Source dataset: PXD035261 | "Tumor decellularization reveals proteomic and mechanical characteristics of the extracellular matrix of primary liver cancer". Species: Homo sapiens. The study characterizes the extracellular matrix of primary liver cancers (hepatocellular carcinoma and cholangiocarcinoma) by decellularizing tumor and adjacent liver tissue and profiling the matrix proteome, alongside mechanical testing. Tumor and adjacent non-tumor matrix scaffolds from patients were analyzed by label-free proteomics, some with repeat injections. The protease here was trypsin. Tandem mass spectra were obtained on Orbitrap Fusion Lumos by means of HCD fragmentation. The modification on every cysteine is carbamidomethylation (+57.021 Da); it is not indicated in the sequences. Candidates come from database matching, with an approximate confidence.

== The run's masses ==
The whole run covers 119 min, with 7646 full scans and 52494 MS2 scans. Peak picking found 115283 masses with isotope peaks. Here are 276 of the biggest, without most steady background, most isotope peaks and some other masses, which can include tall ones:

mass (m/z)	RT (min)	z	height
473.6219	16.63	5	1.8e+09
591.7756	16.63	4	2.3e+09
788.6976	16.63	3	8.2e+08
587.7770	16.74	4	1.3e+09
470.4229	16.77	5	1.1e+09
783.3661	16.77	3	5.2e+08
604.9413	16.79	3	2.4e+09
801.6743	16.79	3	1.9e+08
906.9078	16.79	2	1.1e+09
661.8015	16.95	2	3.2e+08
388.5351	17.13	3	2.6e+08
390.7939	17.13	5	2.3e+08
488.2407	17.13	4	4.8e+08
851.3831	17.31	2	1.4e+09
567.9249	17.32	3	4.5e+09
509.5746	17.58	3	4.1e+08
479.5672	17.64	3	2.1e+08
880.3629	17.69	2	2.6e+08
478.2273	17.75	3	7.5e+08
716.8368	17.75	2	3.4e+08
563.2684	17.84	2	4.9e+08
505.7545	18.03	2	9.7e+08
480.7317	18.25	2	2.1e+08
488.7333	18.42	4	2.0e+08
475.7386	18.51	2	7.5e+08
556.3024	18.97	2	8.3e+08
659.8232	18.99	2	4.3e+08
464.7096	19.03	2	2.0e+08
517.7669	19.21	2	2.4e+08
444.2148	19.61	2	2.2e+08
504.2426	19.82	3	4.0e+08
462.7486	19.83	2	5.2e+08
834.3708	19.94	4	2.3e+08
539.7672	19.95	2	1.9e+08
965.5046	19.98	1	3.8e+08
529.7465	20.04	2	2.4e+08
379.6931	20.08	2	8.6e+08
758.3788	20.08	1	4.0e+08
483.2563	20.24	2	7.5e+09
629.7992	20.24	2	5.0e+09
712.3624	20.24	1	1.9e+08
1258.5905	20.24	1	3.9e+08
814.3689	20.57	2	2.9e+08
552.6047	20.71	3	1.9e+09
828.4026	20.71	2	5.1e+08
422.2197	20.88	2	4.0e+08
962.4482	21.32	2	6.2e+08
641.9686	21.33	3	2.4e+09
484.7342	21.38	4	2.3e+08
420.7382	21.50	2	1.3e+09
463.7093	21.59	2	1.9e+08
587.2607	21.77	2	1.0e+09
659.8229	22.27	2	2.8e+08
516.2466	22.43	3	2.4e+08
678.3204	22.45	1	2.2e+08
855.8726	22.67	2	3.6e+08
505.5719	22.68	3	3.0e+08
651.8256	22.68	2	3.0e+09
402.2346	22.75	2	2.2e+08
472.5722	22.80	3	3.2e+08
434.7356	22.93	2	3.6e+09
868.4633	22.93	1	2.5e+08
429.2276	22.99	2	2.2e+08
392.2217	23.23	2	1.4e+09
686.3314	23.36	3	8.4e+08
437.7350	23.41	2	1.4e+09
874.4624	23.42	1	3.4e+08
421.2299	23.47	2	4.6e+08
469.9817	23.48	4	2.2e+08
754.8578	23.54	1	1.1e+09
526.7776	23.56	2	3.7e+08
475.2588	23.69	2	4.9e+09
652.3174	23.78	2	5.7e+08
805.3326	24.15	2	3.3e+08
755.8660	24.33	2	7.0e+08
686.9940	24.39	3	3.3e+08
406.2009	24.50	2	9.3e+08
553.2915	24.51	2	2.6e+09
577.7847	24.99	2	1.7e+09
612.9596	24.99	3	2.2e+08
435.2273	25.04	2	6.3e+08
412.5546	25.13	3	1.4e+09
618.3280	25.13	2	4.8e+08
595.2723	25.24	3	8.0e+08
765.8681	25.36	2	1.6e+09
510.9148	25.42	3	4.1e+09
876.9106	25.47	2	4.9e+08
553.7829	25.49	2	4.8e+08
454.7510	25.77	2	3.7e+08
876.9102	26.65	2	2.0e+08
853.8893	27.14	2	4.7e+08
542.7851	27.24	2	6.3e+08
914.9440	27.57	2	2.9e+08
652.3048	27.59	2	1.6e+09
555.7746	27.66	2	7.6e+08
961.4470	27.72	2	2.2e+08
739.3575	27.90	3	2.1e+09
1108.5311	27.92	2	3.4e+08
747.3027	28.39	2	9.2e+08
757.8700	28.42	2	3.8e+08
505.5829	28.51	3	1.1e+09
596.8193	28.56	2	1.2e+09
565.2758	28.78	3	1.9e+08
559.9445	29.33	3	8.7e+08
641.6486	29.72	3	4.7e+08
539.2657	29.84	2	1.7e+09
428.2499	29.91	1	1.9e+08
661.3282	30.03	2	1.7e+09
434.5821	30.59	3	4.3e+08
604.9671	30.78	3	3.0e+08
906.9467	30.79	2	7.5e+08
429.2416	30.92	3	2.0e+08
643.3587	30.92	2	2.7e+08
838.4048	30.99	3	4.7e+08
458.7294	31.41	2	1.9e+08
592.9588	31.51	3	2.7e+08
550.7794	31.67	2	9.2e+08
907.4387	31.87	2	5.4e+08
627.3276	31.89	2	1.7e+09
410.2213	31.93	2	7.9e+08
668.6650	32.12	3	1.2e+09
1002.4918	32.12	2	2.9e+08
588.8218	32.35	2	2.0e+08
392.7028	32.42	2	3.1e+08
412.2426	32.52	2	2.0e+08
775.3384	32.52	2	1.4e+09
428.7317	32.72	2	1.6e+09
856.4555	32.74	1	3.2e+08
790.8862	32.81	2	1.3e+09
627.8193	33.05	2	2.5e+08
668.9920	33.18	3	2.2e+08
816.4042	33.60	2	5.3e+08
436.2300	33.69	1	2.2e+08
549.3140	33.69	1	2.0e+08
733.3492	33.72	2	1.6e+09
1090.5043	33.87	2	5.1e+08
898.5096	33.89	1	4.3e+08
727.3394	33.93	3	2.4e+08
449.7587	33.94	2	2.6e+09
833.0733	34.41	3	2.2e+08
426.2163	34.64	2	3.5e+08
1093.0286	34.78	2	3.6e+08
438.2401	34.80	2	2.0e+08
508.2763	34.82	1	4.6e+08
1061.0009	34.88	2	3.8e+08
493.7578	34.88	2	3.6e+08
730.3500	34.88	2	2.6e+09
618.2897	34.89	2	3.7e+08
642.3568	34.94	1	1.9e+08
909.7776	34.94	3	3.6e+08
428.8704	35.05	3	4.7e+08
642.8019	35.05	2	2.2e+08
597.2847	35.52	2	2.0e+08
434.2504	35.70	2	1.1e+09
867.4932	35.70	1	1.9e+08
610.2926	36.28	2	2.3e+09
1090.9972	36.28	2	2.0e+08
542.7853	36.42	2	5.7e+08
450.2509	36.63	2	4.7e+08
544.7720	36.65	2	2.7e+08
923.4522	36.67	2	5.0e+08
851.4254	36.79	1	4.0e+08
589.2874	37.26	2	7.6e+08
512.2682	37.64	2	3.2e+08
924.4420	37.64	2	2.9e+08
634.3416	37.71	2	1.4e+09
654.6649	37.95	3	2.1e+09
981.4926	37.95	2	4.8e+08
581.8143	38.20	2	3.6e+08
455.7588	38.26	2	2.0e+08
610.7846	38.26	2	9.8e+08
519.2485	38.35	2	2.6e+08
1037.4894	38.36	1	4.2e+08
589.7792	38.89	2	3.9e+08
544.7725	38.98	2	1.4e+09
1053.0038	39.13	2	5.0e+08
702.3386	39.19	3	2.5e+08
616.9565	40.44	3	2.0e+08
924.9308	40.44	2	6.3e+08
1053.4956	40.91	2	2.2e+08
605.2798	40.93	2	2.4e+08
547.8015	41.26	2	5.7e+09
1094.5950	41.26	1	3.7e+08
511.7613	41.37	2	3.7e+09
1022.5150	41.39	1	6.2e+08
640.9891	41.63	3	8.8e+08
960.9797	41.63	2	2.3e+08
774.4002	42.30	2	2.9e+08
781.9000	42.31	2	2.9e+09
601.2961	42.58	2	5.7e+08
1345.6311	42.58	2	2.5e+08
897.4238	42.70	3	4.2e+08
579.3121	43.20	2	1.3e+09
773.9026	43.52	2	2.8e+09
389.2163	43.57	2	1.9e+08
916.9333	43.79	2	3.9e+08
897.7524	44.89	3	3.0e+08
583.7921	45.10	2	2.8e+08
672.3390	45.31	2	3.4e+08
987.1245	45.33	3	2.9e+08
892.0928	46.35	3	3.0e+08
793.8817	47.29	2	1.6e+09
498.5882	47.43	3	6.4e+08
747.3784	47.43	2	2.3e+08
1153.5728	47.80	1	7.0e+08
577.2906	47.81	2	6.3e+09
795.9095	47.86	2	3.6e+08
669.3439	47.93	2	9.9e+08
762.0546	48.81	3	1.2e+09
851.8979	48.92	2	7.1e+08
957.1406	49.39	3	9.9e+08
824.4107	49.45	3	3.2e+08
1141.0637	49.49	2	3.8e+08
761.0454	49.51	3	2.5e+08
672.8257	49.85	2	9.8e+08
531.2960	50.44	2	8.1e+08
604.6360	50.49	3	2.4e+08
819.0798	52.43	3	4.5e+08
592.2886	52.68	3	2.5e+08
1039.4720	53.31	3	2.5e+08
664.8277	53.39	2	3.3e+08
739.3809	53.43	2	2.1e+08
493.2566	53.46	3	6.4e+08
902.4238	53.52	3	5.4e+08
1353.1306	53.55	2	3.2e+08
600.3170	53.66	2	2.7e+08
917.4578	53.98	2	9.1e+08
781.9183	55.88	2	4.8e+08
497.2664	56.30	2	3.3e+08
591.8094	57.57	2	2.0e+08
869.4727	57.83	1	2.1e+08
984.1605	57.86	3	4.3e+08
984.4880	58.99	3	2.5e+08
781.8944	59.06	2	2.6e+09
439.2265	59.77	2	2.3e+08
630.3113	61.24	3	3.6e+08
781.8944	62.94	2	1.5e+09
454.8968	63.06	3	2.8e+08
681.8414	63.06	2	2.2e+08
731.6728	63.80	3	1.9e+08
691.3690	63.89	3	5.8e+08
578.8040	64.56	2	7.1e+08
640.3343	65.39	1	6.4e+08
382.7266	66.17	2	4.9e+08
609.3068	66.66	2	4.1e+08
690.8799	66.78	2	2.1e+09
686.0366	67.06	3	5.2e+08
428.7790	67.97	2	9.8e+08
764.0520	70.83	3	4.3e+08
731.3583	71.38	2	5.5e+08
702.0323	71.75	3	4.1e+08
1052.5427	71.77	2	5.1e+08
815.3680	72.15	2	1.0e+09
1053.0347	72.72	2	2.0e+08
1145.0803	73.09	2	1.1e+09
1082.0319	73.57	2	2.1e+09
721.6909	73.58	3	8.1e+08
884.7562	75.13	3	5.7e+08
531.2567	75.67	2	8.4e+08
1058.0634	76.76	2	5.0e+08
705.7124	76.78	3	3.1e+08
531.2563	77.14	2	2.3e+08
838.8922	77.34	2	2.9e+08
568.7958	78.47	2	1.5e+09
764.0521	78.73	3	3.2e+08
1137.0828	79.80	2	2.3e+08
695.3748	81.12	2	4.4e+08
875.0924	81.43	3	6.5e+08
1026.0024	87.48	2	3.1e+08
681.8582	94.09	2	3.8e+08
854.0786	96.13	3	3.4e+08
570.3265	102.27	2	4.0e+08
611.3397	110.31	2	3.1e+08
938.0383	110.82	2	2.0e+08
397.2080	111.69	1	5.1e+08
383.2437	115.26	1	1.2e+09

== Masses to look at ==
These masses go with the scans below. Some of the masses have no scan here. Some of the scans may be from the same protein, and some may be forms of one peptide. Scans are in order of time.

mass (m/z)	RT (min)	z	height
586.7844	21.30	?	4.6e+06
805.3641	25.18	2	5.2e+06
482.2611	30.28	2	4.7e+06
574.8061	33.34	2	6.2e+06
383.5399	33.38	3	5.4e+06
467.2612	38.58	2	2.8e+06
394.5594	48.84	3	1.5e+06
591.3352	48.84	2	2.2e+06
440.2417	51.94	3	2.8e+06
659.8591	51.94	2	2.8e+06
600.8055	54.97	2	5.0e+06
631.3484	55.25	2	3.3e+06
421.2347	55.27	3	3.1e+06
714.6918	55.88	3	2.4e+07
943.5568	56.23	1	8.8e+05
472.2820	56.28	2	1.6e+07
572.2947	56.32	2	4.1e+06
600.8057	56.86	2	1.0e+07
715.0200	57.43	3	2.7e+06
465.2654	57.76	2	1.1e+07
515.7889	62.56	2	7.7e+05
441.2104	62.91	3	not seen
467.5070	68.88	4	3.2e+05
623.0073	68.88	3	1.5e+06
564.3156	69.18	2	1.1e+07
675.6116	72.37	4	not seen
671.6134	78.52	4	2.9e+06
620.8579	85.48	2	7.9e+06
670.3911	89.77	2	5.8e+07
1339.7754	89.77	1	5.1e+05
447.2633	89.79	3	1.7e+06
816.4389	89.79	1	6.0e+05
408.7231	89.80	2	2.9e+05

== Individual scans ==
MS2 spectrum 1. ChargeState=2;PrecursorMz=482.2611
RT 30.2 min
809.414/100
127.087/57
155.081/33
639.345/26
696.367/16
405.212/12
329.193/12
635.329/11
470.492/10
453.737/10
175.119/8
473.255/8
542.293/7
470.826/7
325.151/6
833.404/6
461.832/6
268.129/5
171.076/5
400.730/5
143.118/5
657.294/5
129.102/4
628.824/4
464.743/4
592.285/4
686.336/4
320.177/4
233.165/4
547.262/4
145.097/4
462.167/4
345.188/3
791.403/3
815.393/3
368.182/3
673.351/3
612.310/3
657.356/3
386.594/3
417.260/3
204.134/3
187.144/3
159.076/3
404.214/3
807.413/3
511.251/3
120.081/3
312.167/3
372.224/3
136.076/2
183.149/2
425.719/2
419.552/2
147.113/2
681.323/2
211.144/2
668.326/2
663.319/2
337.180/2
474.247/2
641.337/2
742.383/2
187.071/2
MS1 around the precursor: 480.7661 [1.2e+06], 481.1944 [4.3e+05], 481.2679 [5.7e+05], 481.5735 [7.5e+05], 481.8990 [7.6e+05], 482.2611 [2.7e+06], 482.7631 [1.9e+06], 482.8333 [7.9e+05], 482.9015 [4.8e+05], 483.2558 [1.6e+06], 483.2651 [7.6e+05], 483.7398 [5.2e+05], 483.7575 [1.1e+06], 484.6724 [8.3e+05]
Hits:
1) IFRW(+31.99)GPR	tentative
What each peak is: y1 175.119 | y3 329.193 | y4 547.262 | y6²⁺ 425.719 | b3 417.260 | b4 635.329 | y3-NH3 312.167 | y5-NH3 686.336 | y6-NH3 833.404 | a2 233.165 | precursor-H2O²⁺ 473.255 | immonium F 120.081

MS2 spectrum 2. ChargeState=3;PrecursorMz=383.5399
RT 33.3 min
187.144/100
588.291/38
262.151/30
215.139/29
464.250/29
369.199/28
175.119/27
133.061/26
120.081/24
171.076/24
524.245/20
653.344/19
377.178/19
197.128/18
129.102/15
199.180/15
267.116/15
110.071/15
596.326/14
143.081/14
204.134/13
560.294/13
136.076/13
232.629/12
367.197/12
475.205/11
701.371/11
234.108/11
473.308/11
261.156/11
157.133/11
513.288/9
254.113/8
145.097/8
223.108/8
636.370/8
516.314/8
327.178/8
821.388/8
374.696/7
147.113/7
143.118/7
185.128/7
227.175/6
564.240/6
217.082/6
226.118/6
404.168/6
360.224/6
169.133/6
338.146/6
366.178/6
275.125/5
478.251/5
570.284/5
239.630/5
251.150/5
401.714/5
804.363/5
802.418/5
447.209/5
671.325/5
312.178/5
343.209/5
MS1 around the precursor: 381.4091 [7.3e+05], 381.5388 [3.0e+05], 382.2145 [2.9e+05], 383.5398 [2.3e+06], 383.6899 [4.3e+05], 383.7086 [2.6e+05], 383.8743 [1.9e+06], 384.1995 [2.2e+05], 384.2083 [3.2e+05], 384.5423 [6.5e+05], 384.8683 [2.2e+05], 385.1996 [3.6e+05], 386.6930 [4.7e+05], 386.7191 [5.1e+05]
Hits:
1) TLLAEHHITN	confident
What each peak is: y1 133.061 | y2 234.108 | y7 821.388 | b2 215.139 | b7 802.418 | b7²⁺ 401.714 | y2-NH3 217.082 | y7-NH3 804.363 | b2-H2O 197.128 | a2 187.144 | int. AEH 338.146 | int. EHH 404.168 | int. AEHH 475.205 | immonium H 110.071

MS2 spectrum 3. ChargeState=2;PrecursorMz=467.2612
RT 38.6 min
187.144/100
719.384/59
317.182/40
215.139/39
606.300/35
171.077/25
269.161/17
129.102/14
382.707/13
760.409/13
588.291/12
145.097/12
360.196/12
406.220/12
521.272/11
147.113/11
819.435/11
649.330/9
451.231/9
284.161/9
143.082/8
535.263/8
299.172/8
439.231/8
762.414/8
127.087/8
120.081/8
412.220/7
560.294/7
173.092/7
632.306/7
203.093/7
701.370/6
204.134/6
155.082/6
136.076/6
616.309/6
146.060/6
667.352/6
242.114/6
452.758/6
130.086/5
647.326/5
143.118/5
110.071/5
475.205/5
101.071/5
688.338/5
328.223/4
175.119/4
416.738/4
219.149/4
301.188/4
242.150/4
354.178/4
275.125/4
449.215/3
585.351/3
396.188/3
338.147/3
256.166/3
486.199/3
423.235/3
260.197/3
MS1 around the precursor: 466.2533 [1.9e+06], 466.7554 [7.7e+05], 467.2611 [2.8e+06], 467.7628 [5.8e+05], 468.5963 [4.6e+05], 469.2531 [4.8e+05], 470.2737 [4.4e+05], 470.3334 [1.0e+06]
Hits:
1) TLLAEHHI	confident
What each peak is: y2 269.161 | y3 406.220 | y4 535.263 | y5 606.300 | y6 719.384 | y6²⁺ 360.196 | y7²⁺ 416.738 | b2 215.139 | b3 328.223 | y5-H2O 588.291 | y6-H2O 701.370 | a2 187.144 | int. HH 275.125 | int. AEH 338.147 | int. LAEH 451.231 | int. AEHH 475.205 | immonium H 110.071

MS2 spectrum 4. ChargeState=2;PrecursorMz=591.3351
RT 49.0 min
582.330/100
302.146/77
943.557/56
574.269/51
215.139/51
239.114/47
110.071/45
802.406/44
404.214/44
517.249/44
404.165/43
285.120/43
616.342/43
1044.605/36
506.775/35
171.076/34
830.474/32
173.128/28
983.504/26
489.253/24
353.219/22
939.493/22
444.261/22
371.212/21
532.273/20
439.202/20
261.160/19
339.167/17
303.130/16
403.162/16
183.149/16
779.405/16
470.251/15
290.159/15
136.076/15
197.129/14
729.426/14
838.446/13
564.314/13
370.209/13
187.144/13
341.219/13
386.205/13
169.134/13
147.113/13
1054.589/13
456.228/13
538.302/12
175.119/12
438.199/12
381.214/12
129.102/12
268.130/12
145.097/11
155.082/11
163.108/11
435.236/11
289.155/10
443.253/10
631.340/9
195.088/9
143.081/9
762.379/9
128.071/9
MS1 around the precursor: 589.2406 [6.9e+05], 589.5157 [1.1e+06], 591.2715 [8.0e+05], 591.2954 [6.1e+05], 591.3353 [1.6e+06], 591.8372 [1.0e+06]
Hits:
1) HTLTLPSSGLR	confident
What each peak is: y1 175.119 | y6 616.342 | y7 729.426 | y8 830.474 | y9 943.557 | y10 1044.605 | b2 239.114 | b4-H2O 435.236 | precursor-H2O²⁺ 582.330 | immonium H 110.071

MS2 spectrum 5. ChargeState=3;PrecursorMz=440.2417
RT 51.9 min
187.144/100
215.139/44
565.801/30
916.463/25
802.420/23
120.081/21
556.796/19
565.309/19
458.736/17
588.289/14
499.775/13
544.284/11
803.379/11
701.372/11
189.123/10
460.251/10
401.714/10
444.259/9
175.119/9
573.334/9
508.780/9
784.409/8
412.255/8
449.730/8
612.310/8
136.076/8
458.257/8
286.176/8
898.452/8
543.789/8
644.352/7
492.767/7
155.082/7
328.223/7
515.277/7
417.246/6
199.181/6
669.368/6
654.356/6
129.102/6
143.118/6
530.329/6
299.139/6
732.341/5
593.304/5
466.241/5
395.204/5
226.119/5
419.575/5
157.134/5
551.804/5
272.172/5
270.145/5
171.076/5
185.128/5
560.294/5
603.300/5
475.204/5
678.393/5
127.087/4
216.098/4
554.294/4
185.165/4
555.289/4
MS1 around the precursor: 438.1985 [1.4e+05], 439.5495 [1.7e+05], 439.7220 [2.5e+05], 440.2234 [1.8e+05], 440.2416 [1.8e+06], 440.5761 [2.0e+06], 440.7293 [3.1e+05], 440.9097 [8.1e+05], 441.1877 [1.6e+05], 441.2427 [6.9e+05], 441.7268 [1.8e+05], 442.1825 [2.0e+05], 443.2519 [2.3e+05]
Against scan 2, the neutral mass is about 170.11 Da heavier. The peaks in common include scan 2's b2, b7 and b7²⁺.
Hits:
1) TLLAEHHITNLG	confident
What each peak is: y2 189.123 | y6 654.356 | b2 215.139 | b3 328.223 | b7 802.420 | b7²⁺ 401.714 | b8²⁺ 458.257 | b9²⁺ 508.780 | b10²⁺ 565.801 | y10-H2O²⁺ 543.789 | y10-NH3²⁺ 544.284 | b7-H2O 784.409 | b9-H2O²⁺ 499.775 | b10-H2O²⁺ 556.796 | a2 187.144 | int. LA-CO 157.134 | int. LA 185.128 | int. TN 216.098 | int. HITN 466.241 | int. AEHH 475.204

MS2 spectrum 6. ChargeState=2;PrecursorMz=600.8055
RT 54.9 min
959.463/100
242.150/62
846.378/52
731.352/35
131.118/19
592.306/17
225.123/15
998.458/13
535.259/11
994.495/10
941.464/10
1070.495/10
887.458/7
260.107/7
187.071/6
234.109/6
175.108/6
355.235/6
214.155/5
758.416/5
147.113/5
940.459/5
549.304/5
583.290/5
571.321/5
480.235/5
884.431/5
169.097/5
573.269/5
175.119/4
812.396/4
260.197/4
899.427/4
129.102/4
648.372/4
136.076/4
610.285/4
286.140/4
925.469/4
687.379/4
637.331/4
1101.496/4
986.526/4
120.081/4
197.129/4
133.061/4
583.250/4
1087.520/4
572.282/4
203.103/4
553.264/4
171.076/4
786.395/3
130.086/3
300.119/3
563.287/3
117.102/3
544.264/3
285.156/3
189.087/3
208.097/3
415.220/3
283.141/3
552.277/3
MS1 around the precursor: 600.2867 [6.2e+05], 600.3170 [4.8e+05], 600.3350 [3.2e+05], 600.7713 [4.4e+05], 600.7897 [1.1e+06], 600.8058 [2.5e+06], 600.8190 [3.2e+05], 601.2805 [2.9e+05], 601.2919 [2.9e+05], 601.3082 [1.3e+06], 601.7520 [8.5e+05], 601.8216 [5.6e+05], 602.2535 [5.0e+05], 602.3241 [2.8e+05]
Hits:
1) LQLDCRPLEG	confident
What each peak is: y4 415.220 | y5 571.321 | y6 731.352 | y7 846.378 | y8 959.463 | y8²⁺ 480.235 | y9 1087.520 | y9²⁺ 544.264 | b2 242.150 | b3 355.235 | b6 786.395 | b9²⁺ 563.287 | y2-H2O 187.071 | y9-NH3 1070.495 | y9-H2O²⁺ 535.259 | b2-NH3 225.123 | a2 214.155

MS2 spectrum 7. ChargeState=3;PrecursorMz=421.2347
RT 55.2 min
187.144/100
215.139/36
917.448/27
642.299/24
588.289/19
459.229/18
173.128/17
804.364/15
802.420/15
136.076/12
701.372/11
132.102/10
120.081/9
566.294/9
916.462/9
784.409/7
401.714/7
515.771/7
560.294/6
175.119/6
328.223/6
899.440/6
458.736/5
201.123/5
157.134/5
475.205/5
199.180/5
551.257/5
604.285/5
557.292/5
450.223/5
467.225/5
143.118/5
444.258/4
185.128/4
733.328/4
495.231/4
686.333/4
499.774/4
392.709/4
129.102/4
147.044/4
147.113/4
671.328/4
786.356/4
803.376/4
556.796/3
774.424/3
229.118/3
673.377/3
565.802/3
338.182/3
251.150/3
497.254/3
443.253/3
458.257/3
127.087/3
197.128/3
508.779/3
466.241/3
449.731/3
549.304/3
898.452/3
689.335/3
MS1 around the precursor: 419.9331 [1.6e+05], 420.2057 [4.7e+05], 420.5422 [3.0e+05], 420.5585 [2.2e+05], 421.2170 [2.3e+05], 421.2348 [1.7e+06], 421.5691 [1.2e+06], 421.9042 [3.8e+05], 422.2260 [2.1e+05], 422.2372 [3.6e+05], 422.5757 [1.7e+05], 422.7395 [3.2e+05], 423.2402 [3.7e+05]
Relative to scan 5, the neutral mass is about 57.02 Da lighter. The peaks in common include scan 5's b2, b3, b7, b7²⁺, b8²⁺, b9²⁺ and b10²⁺. Shifted by that mass: that scan's y2 to 132.102 (y1 here).
Hits:
1) TLLAEHHITNL	confident
What each peak is: y1 132.102 | b2 215.139 | b3 328.223 | b7 802.420 | b7²⁺ 401.714 | b8²⁺ 458.257 | b9²⁺ 508.779 | b10²⁺ 565.802 | y2-NH3 229.118 | y4-NH3 443.253 | y8-H2O 916.462 | y8-NH3 917.448 | y8-H2O²⁺ 458.736 | y8-NH3²⁺ 459.229 | y9-NH3²⁺ 515.771 | b2-H2O 197.128 | b7-H2O 784.409 | b7-H2O²⁺ 392.709 | b9-H2O²⁺ 499.774 | b10-H2O²⁺ 556.796 | b10-NH3²⁺ 557.292 | a2 187.144 | a7 774.424 | int. LA-CO 157.134 | int. LA 185.128 | int. HI 251.150 | int. HITN 466.241 | int. AEHH 475.205

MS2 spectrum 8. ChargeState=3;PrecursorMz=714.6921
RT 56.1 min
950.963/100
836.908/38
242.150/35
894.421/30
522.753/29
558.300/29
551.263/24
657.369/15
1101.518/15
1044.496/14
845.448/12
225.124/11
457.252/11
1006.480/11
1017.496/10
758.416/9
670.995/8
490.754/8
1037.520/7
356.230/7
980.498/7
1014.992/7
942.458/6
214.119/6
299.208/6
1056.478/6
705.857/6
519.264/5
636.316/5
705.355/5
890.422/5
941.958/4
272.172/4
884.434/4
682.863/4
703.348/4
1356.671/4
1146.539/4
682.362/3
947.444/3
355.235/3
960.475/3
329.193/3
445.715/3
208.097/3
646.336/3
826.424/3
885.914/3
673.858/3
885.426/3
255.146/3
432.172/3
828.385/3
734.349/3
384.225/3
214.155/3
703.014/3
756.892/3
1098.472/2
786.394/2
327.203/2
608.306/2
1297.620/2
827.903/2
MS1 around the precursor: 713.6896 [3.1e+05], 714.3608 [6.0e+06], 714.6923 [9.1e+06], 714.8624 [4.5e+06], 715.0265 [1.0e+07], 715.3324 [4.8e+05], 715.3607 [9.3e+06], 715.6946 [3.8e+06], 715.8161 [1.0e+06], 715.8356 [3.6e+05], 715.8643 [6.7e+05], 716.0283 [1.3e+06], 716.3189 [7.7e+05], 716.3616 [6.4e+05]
Against scan 6, this peptide measures about 941.46 Da heavier. Shared peaks include that scan's b2, b3 and b6. Shifted by that mass, divided by the ion's charge: that scan's y4 to 1356.671 (y13 here), y8²⁺ to 950.963 (y17²⁺ here), y9²⁺ to 1014.992 (y18²⁺ here).
Hits:
1) LQLDCRPLEGN(+0.98)STVTGQPR	confident
What each peak is: y2 272.172 | y4 457.252 | y5 558.300 | y6 657.369 | y7 758.416 | y8 845.448 | y9 960.475 | y10 1017.496 | y11 1146.539 | y13 1356.671 | y14²⁺ 756.892 | y15²⁺ 836.908 | y16²⁺ 894.421 | y17²⁺ 950.963 | y18²⁺ 1014.992 | b2 242.150 | b3 355.235 | b6 786.394 | b11 1297.620 | y2-NH3 255.146 | y9-H2O 942.458 | y15-H2O²⁺ 827.903 | y16-NH3²⁺ 885.914 | y17-H2O²⁺ 941.958 | y18-NH3²⁺ 1006.480 | b2-NH3 225.124 | b13-H2O²⁺ 734.349 | a2 214.155

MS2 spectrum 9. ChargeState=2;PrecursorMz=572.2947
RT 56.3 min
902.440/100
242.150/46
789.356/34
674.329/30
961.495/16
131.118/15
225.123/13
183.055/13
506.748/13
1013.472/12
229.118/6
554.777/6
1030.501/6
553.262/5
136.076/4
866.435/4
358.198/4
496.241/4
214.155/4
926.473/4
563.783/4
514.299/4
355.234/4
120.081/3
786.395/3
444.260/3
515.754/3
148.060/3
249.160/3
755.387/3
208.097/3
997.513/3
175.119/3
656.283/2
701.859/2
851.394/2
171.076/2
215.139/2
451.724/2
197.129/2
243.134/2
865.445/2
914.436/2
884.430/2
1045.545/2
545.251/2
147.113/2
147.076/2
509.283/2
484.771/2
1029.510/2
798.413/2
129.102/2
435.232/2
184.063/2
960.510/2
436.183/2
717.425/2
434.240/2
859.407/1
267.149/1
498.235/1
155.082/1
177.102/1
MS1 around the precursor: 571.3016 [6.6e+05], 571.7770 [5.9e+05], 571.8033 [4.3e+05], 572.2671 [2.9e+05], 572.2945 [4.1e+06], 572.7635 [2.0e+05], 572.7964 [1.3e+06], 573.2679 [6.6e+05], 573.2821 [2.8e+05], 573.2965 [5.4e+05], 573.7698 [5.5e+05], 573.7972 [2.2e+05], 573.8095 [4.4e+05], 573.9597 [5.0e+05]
Relative to scan 6, the neutral mass is about 57.02 Da lighter. Shared peaks include that scan's b2, b3 and b6. Moved by the same mass: that scan's y4 to 358.198 (y3 here), y5 to 514.299 (y4 here), y6 to 674.329 (y5 here), y7 to 789.356 (y6 here), y8 to 902.440 (y7 here).
Hits:
1) LQLDCRPLE	confident
What each peak is: y1 148.060 | y3 358.198 | y4 514.299 | y5 674.329 | y6 789.356 | y7 902.440 | y7²⁺ 451.724 | y8 1030.501 | y8²⁺ 515.754 | b2 242.150 | b3 355.234 | b6 786.395 | y2-H2O 243.134 | y7-H2O 884.430 | y8-NH3 1013.472 | y8-H2O²⁺ 506.748 | b2-NH3 225.123 | a2 214.155 | precursor-NH3²⁺ 563.783 | int. LD 229.118 | int. LDCR 545.251

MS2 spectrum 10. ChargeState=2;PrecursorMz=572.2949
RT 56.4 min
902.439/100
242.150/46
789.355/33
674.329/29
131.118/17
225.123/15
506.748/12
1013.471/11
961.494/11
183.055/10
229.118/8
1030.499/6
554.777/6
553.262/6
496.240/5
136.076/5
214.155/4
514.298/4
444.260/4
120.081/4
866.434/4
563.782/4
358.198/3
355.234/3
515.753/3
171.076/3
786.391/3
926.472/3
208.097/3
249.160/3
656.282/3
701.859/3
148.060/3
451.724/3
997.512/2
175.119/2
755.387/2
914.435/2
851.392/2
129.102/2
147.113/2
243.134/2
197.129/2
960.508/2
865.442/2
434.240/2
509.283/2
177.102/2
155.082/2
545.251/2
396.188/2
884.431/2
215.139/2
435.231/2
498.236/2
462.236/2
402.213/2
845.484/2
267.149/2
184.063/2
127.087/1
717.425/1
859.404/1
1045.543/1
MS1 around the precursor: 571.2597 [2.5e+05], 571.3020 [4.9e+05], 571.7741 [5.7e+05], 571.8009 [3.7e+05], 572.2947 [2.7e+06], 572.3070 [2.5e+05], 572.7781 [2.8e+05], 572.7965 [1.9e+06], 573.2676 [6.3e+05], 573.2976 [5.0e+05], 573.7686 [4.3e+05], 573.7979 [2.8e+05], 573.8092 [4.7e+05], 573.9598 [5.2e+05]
Same precursor as scan 9 and at about the same time. Shared peaks include that scan's y3, y4, y5, y6, y7, y7²⁺, y8 and y8²⁺.
Hits:
1) LQLDCRPLE	confident
What each peak is: y1 148.060 | y3 358.198 | y4 514.298 | y5 674.329 | y6 789.355 | y7 902.439 | y7²⁺ 451.724 | y8 1030.499 | y8²⁺ 515.753 | b2 242.150 | b3 355.234 | b6 786.391 | y2-H2O 243.134 | y7-H2O 884.431 | y8-NH3 1013.471 | y8-H2O²⁺ 506.748 | b2-NH3 225.123 | b7-H2O 865.442 | a2 214.155 | precursor-NH3²⁺ 563.782 | int. LD 229.118 | int. LDCR 545.251

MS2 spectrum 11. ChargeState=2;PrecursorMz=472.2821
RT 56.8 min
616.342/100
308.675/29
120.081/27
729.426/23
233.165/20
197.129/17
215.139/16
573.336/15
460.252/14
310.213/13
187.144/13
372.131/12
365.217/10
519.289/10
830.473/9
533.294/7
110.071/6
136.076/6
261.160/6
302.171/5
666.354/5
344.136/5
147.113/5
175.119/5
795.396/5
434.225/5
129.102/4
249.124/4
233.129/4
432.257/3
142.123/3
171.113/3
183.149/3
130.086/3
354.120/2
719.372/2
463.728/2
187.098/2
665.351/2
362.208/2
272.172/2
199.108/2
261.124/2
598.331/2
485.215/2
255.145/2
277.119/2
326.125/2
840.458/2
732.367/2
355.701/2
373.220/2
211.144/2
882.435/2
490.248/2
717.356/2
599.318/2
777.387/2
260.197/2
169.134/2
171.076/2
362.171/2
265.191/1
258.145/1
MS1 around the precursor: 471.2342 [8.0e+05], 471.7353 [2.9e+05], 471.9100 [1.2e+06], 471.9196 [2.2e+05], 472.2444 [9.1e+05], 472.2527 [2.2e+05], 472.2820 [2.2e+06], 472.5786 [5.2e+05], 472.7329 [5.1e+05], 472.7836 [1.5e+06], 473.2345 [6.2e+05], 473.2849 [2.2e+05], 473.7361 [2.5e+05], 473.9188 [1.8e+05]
Against scan 4, this peptide measures about 238.11 Da lighter. Recurring here: scan 4's y1, y6, y7 and y8.
Hits:
1) LTLPSSGLR	confident
What each peak is: y1 175.119 | y4 432.257 | y5 519.289 | y6 616.342 | y6²⁺ 308.675 | y7 729.426 | y7²⁺ 365.217 | y8 830.473 | b2 215.139 | y6-H2O 598.331 | y6-NH3 599.318 | b2-H2O 197.129 | b3-H2O 310.213 | a2 187.144 | int. GL 171.113 | int. LP-CO 183.149 | int. LP 211.144 | int. SGL 258.145

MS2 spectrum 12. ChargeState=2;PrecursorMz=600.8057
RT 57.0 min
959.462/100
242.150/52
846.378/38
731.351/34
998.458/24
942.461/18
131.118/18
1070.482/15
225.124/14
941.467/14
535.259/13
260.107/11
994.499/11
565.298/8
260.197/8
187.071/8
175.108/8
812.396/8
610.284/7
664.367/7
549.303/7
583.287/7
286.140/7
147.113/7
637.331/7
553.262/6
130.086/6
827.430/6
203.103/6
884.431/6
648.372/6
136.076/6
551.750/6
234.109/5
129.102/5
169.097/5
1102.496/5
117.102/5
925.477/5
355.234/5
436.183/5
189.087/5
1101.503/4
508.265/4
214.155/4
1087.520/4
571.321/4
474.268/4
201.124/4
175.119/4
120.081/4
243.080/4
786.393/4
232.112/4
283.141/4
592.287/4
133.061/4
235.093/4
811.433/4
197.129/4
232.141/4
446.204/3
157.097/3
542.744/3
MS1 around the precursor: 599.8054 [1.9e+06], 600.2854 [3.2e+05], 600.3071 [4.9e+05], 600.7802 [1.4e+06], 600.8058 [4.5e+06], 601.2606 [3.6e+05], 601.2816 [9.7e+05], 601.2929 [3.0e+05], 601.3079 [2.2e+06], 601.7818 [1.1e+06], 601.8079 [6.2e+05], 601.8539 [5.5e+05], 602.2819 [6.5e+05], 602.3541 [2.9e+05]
The same precursor as scan 6, but 2 min later. The peaks in common include scan 6's b2, b3, b6, y5, y6, y7, y8 and y9.
Hits:
1) LQLDCRPLEG	confident
What each peak is: y5 571.321 | y6 731.351 | y7 846.378 | y8 959.462 | y9 1087.520 | b2 242.150 | b3 355.234 | b6 786.393 | y2-H2O 187.071 | y9-H2O²⁺ 535.259 | b2-NH3 225.124 | a2 214.155 | precursor-NH3²⁺ 592.287

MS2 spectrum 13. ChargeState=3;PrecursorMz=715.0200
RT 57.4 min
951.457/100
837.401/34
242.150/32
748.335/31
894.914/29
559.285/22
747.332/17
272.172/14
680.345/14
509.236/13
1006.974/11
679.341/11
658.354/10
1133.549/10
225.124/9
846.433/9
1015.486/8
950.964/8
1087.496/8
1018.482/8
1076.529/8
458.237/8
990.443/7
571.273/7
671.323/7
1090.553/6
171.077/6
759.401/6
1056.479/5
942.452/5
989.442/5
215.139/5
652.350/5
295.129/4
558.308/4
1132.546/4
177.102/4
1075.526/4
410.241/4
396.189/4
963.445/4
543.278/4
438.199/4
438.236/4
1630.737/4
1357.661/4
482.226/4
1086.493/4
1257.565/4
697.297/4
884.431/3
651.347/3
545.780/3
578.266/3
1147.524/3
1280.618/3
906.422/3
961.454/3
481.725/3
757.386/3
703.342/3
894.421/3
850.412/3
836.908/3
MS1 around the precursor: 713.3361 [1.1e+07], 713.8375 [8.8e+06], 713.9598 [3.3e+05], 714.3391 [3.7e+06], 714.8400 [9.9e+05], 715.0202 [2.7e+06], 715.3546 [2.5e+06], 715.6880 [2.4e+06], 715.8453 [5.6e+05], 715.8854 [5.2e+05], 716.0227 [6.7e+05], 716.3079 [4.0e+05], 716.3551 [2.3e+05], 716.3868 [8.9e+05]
Relative to scan 8, the neutral mass is about 0.98 Da heavier. Shared peaks include that scan's b2 and y2. Moved by the same mass: scan 8's y4 to 458.237, y5 to 559.285, y6 to 658.354, y7 to 759.401, y8 to 846.433.
Hits:
1) LQLDCRPLEGN(+0.98)STVTGQ(+0.98)PR	confident
What each peak is: y2 272.172 | y4 458.237 | y5 559.285 | y6 658.354 | y7 759.401 | y8 846.433 | y9 961.454 | y10 1018.482 | y11 1147.524 | y13 1357.661 | y13²⁺ 679.341 | y14²⁺ 757.386 | y15²⁺ 837.401 | y16²⁺ 894.914 | y17²⁺ 951.457 | y18²⁺ 1015.486 | b2 242.150 | y17-H2O²⁺ 942.452 | y18-NH3²⁺ 1006.974 | b2-NH3 225.124

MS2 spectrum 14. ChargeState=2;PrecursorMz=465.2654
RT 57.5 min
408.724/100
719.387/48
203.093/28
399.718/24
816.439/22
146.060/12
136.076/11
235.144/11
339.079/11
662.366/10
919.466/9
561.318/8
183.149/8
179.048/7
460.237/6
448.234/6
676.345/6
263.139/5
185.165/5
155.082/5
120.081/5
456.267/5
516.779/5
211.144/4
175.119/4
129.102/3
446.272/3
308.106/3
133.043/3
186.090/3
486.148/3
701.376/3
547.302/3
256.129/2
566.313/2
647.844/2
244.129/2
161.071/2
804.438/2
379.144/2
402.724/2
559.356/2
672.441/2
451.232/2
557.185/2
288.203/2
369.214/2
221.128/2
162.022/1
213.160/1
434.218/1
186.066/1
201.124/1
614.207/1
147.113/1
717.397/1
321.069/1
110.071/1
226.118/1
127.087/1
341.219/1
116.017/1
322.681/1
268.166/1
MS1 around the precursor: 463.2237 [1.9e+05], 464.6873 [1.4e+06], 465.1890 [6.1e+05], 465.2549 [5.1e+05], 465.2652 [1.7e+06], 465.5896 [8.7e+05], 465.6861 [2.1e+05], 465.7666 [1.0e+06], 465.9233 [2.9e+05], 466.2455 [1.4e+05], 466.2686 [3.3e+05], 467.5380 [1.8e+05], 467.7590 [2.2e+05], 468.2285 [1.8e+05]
Hits:
1) LPGTLCLR	confident
What each peak is: y1 175.119 | y2 288.203 | y3 448.234 | y4 561.318 | y5 662.366 | y6 719.387 | y7 816.439 | y7²⁺ 408.724 | b2 211.144 | b3 268.166 | b4 369.214 | y5-H2O²⁺ 322.681 | y6-H2O 701.376 | y7-H2O²⁺ 399.718 | a2 183.149 | a4 341.219 | int. PG-CO 127.087 | int. PG 155.082 | int. PGT 256.129 | immonium C(cam) 133.043

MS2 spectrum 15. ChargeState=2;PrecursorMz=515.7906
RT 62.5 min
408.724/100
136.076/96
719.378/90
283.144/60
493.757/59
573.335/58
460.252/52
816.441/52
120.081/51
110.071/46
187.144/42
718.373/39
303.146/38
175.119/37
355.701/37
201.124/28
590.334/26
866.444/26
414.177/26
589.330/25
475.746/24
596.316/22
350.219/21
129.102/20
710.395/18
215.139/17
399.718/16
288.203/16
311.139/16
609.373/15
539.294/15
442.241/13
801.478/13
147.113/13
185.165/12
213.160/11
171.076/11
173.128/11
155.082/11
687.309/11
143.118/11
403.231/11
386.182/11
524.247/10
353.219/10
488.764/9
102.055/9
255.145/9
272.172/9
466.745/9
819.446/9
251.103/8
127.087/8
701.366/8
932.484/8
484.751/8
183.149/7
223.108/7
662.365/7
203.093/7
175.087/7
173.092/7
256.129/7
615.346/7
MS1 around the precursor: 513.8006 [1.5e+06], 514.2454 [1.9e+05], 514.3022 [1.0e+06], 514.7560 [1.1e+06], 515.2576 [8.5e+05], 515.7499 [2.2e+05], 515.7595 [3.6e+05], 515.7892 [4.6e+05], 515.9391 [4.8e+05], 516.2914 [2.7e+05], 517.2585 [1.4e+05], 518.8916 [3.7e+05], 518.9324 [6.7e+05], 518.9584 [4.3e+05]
Relative to scan 14, this peptide measures about 101.05 Da heavier. The peaks in common include scan 14's y1, y2, y5, y7 and y7²⁺.
Hits:
1) TLPGTLCLR	confident
What each peak is: y1 175.119 | y2 288.203 | y5 662.365 | y7 816.441 | y7²⁺ 408.724 | b2 215.139 | y7-H2O²⁺ 399.718 | a2 187.144 | int. PGT 256.129

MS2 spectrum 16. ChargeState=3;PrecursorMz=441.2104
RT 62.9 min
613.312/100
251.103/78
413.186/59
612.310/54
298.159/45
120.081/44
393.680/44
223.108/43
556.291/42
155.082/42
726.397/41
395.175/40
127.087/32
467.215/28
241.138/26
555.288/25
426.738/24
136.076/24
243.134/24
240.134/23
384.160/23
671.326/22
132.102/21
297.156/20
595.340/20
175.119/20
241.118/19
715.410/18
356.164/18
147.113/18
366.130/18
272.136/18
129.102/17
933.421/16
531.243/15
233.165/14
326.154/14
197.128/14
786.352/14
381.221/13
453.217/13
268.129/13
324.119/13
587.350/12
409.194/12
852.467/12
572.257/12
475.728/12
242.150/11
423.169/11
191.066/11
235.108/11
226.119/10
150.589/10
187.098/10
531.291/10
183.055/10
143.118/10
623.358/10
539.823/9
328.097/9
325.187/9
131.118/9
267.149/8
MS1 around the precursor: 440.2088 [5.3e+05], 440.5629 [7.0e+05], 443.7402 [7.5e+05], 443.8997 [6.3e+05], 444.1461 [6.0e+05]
Hits:
1) RDHYVDFQEL	confident
What each peak is: y1 132.102 | b2 272.136 | b3 409.194 | b4 572.257 | b5 671.326 | b6 786.352 | b6²⁺ 393.680 | b7 933.421 | b7²⁺ 467.215 | b8²⁺ 531.243 | y2-H2O 243.134 | immonium F 120.081 | immonium Y 136.076

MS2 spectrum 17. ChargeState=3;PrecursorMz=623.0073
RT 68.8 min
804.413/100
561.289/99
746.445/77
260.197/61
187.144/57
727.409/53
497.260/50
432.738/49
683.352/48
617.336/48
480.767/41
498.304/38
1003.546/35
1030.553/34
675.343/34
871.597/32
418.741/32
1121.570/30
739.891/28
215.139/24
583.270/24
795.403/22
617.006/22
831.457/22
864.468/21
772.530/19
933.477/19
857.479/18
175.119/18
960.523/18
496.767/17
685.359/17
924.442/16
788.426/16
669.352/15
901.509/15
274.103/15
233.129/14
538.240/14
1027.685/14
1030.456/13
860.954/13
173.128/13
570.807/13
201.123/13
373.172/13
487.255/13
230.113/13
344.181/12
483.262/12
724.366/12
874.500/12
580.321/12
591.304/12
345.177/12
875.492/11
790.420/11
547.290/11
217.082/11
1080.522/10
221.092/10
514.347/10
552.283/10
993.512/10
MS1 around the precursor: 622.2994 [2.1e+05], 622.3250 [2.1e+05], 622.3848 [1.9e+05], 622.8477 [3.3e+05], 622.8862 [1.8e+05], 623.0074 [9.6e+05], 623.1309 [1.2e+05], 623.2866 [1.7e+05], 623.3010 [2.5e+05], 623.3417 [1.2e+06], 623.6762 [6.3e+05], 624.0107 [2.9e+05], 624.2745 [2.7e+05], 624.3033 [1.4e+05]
Hits:
1) RLLDTAGHQ(+0.98)QPFLELK	fairly confident
What each peak is: y2 260.197 | y6 746.445 | y7 874.500 | y8 1003.546 | y9²⁺ 570.807 | y12²⁺ 685.359 | b4 498.304 | b7 727.409 | b8 864.468 | b8²⁺ 432.738 | b9 993.512 | b9²⁺ 497.260 | b10 1121.570 | b10²⁺ 561.289 | b12²⁺ 683.352 | b13²⁺ 739.891 | b14²⁺ 804.413 | b15²⁺ 860.954 | y7-NH3 857.479 | b10-H2O²⁺ 552.283 | b14-H2O²⁺ 795.403 | precursor-H2O³⁺ 617.006 | precursor-NH3³⁺ 617.336 | int. DT 217.082 | int. TAG 230.113 | int. PFLE 487.255

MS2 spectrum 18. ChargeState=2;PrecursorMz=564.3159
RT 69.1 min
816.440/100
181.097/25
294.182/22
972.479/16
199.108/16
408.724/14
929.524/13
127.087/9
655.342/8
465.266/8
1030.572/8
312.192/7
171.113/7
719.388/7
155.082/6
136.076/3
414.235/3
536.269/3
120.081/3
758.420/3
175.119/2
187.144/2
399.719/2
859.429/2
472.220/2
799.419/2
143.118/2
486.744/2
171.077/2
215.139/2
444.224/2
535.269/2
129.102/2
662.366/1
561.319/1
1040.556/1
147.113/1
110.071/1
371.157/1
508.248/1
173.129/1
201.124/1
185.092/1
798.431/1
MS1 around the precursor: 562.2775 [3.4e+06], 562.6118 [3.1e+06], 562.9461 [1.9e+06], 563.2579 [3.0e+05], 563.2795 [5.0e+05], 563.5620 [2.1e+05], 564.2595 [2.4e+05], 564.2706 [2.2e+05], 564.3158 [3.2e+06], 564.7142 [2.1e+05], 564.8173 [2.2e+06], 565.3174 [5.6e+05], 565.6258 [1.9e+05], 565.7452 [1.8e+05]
Compared with scan 15, this peptide measures about 97.05 Da heavier. Recurring here: that scan's y1, y5, y7 and y7²⁺. Moved by the same mass: that scan's b2 to 312.192 (b3 here).
Hits:
1) PTLPGTLCLR	confident
What each peak is: y1 175.119 | y4 561.319 | y5 662.366 | y6 719.388 | y7 816.440 | y7²⁺ 408.724 | y8 929.524 | y8²⁺ 465.266 | y9 1030.572 | b2 199.108 | b3 312.192 | y7-H2O 798.431 | y7-NH3 799.419 | y7-H2O²⁺ 399.719 | b2-H2O 181.097 | b3-H2O 294.182 | a2 171.113 | int. PG-CO 127.087 | int. PG 155.082 | int. TL-CO 187.144 | int. TL 215.139

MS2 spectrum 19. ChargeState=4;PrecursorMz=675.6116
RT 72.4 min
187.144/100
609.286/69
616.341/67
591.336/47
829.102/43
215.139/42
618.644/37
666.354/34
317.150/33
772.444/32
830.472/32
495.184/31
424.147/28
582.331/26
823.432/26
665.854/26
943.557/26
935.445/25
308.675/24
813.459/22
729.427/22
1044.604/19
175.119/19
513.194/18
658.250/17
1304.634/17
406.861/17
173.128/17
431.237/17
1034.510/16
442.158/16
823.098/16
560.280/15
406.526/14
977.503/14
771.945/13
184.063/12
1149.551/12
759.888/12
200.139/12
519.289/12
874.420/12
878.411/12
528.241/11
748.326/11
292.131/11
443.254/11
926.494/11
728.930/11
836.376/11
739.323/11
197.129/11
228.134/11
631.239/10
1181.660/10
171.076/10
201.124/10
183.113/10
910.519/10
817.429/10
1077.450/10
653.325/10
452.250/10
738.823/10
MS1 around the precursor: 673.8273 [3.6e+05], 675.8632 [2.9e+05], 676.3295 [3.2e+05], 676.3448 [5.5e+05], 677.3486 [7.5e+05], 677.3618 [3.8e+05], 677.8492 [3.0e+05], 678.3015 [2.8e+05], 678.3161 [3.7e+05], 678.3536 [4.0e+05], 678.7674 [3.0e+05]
Hits:
1) TLLAEHHITNLGW(+31.99)HTLTLPSSGLR	doubtful
What each peak is: y1 175.119 | y5 519.289 | y6 616.341 | y6²⁺ 308.675 | y7 729.427 | y8 830.472 | y9 943.557 | y10 1044.604 | y11 1181.660 | y11²⁺ 591.336 | y22³⁺ 829.102 | b2 215.139 | b13²⁺ 759.888 | y11-H2O²⁺ 582.331 | b2-H2O 197.129 | b17-NH3²⁺ 977.503 | a2 187.144 | int. NL-CO 200.139 | int. NL 228.134

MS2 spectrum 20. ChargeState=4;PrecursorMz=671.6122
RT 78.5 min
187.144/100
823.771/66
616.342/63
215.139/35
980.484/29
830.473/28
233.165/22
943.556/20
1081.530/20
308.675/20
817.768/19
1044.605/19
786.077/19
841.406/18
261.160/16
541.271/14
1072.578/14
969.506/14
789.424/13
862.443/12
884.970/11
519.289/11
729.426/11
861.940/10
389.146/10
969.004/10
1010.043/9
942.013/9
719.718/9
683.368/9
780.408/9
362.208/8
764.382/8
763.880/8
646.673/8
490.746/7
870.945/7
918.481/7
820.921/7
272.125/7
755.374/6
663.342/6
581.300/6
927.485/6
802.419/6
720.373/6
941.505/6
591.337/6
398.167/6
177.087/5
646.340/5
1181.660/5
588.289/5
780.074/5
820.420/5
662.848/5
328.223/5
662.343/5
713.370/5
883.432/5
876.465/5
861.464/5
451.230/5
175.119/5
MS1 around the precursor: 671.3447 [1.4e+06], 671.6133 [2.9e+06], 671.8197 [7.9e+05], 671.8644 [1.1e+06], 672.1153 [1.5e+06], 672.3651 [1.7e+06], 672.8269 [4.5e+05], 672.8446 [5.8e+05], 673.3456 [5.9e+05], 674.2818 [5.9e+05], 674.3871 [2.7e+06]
Compared with scan 5, this peptide measures about 1364.72 Da heavier. The peaks in common include that scan's b2, b3 and b7.
Hits:
1) TLLAEHHITNLGW(+15.99)HTLTLPSSGLR	leaning
What each peak is: y1 175.119 | y5 519.289 | y6 616.342 | y6²⁺ 308.675 | y7 729.426 | y8 830.473 | y9 943.556 | y10 1044.605 | y11 1181.660 | y11²⁺ 591.337 | y16²⁺ 884.970 | y17²⁺ 941.505 | y18²⁺ 1010.043 | y21³⁺ 786.077 | y22³⁺ 823.771 | y23³⁺ 861.464 | b2 215.139 | b3 328.223 | b7 802.419 | b14²⁺ 820.420 | b15²⁺ 870.945 | b16²⁺ 927.485 | b21³⁺ 780.408 | y12-H2O²⁺ 683.368 | y16-NH3²⁺ 876.465 | b15-H2O²⁺ 861.940 | b16-H2O²⁺ 918.481 | b17-H2O²⁺ 969.004 | b17-NH3²⁺ 969.506 | a2 187.144 | int. PSS 272.125 | int. LAEH 451.230 | b14²⁺ M+1 820.921 | b15-H2O²⁺ M+1 862.443 | y17²⁺ M+1 942.013

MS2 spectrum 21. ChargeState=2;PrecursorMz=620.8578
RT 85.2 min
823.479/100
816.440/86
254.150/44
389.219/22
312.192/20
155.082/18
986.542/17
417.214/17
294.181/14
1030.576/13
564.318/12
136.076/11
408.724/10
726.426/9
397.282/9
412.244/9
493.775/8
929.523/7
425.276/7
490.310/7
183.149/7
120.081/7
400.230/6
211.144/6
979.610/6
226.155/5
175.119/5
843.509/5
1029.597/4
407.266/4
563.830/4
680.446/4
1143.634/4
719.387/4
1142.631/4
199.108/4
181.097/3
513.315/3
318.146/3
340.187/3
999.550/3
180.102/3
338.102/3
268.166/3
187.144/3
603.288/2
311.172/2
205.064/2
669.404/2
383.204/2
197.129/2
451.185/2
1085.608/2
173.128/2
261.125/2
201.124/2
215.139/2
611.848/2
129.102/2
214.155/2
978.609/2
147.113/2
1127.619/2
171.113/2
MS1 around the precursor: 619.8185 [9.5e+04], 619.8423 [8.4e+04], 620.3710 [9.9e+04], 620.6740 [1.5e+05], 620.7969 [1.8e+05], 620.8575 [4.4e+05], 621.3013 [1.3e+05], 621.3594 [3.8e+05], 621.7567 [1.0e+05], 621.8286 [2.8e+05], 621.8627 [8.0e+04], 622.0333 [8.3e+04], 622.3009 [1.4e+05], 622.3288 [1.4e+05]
Relative to scan 18, this peptide measures about 113.08 Da heavier. Recurring here: scan 18's y1, y6, y7, y7²⁺, y8 and y9. Moved by the same mass: scan 18's b2 to 312.192 (b3 here), b3 to 425.276 (b4 here).
Hits:
1) LPTLPGTLCLR	confident
What each peak is: y1 175.119 | y6 719.387 | y7 816.440 | y7²⁺ 408.724 | y8 929.523 | y9 1030.576 | y10 1127.619 | y10²⁺ 564.318 | b2 211.144 | b3 312.192 | b4 425.276 | b3-H2O 294.181 | b4-H2O 407.266 | a2 183.149 | a4 397.282 | precursor-H2O²⁺ 611.848 | int. LPG 268.166

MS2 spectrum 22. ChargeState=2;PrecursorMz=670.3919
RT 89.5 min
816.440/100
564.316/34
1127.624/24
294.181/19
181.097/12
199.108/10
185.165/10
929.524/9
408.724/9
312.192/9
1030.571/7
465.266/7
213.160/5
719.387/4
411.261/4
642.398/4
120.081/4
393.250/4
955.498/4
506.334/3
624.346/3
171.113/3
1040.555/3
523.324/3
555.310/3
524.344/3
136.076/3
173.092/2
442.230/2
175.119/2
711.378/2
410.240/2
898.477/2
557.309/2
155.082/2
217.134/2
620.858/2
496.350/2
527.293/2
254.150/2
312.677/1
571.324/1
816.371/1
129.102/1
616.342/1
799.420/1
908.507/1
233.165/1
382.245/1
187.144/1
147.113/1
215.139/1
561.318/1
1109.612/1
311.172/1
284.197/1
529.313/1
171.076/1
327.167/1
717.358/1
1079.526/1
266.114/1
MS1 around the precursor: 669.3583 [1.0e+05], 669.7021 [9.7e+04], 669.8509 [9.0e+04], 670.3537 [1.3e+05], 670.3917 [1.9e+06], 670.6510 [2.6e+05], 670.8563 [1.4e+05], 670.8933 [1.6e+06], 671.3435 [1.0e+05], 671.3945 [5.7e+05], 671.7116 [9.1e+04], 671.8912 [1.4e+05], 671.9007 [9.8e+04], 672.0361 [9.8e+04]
Relative to scan 21, this peptide measures about 99.07 Da heavier. Recurring here: that scan's y1, y6, y7, y7²⁺, y8, y9, y10 and y10²⁺. Moved by the same mass: that scan's b3 to 411.261 (b4 here), b4 to 524.344 (b5 here).
Hits:
1) VLPTLPGTLCLR	confident
What each peak is: y1 175.119 | y4 561.318 | y6 719.387 | y7 816.440 | y7²⁺ 408.724 | y8 929.524 | y8²⁺ 465.266 | y9 1030.571 | y10 1127.624 | y10²⁺ 564.316 | y11²⁺ 620.858 | b2 213.160 | b4 411.261 | b5 524.344 | y7-NH3 799.420 | y10-H2O 1109.612 | y10-H2O²⁺ 555.310 | b4-H2O 393.250 | b5-H2O 506.334 | a2 185.165 | a5 496.350 | int. PG 155.082 | int. PT-CO 171.113 | int. PT-H2O 181.097 | int. TL-CO 187.144 | int. PT 199.108 | int. TL 215.139 | int. LPT-H2O 294.181 | int. LPT 312.192

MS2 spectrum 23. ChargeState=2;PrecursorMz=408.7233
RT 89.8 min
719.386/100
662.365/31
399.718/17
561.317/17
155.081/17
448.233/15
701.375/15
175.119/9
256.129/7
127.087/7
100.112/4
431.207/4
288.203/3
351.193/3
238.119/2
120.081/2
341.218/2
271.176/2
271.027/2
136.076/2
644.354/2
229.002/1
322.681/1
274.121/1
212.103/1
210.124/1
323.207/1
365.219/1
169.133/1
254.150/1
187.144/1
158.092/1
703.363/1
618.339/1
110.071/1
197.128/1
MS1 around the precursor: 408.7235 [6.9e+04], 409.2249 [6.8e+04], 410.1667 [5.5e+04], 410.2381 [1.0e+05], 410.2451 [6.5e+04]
Relative to scan 14, the neutral mass is about 113.08 Da lighter. Shared peaks include scan 14's y1, y2, y3, y4, y5 and y6. Moved by the same mass: that scan's b3 to 155.081 (b2 here), b4 to 256.129 (b3 here).
Hits:
1) PGTLCLR	confident
What each peak is: y1 175.119 | y2 288.203 | y3 448.233 | y4 561.317 | y5 662.365 | y6 719.386 | b2 155.081 | b3 256.129 | y1-NH3 158.092 | y2-NH3 271.176 | y3-NH3 431.207 | y5-H2O 644.354 | y5-H2O²⁺ 322.681 | y6-H2O 701.375 | y6-H2O²⁺ 351.193 | b3-H2O 238.119 | a2 127.087 | precursor-H2O²⁺ 399.718 | int. LC 274.121

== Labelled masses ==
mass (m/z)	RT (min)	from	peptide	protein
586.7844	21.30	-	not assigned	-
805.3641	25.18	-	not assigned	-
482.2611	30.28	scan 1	IFRW(+31.99)GPR (only a guess)	INHBE, if the peptide is right
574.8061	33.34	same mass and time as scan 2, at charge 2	TLLAEHHITN	INHBE
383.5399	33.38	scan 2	TLLAEHHITN	INHBE
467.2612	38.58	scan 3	TLLAEHHI	INHBE
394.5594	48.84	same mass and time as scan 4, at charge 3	HTLTLPSSGLR	INHBE
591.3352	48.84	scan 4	HTLTLPSSGLR	INHBE
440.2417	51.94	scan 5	TLLAEHHITNLG	INHBE
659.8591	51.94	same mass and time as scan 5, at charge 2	TLLAEHHITNLG	INHBE
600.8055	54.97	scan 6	LQLDCRPLEG	INHBE
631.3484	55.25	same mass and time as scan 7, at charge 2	TLLAEHHITNL	INHBE
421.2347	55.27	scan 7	TLLAEHHITNL	INHBE
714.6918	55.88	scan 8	LQLDCRPLEGN(+0.98)STVTGQPR	INHBE
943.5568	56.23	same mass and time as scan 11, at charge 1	LTLPSSGLR	INHBE
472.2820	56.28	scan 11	LTLPSSGLR	INHBE
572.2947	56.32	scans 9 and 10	LQLDCRPLE	INHBE
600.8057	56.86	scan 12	LQLDCRPLEG	INHBE
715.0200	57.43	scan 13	LQLDCRPLEGN(+0.98)STVTGQ(+0.98)PR	INHBE
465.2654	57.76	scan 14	LPGTLCLR	INHBE
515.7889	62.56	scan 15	TLPGTLCLR	INHBE
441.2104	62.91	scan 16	RDHYVDFQEL	INHBE
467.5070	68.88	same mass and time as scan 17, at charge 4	RLLDTAGHQ(+0.98)QPFLELK	INHBE
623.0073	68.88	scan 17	RLLDTAGHQ(+0.98)QPFLELK	INHBE
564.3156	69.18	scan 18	PTLPGTLCLR	INHBE
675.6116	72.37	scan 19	TLLAEHHITNLGW(+31.99)HTLTLPSSGLR (only a guess)	INHBE, if the peptide is right
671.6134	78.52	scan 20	TLLAEHHITNLGW(+15.99)HTLTLPSSGLR (uncertain)	INHBE, if the peptide is right
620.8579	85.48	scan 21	LPTLPGTLCLR	INHBE
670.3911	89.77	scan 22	VLPTLPGTLCLR	INHBE
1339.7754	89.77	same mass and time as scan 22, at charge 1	VLPTLPGTLCLR	INHBE
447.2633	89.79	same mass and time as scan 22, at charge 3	VLPTLPGTLCLR	INHBE
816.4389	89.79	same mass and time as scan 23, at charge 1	PGTLCLR	INHBE
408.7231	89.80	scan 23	PGTLCLR	INHBE

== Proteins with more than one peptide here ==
- Scans 2, 3, 4, 5, 6, 7, 8, 9, 10, 11, 12, 13, 14, 15, 16, 17, 18, 21, 22 and 23: 17 peptides of Inhibin beta E chain (INHBE, P58166). These scans cover residues 130-141, 156-167, 169-179, 188-222 and 250-259 of its 350 residues. Scans 1, 19 and 20 may belong here too.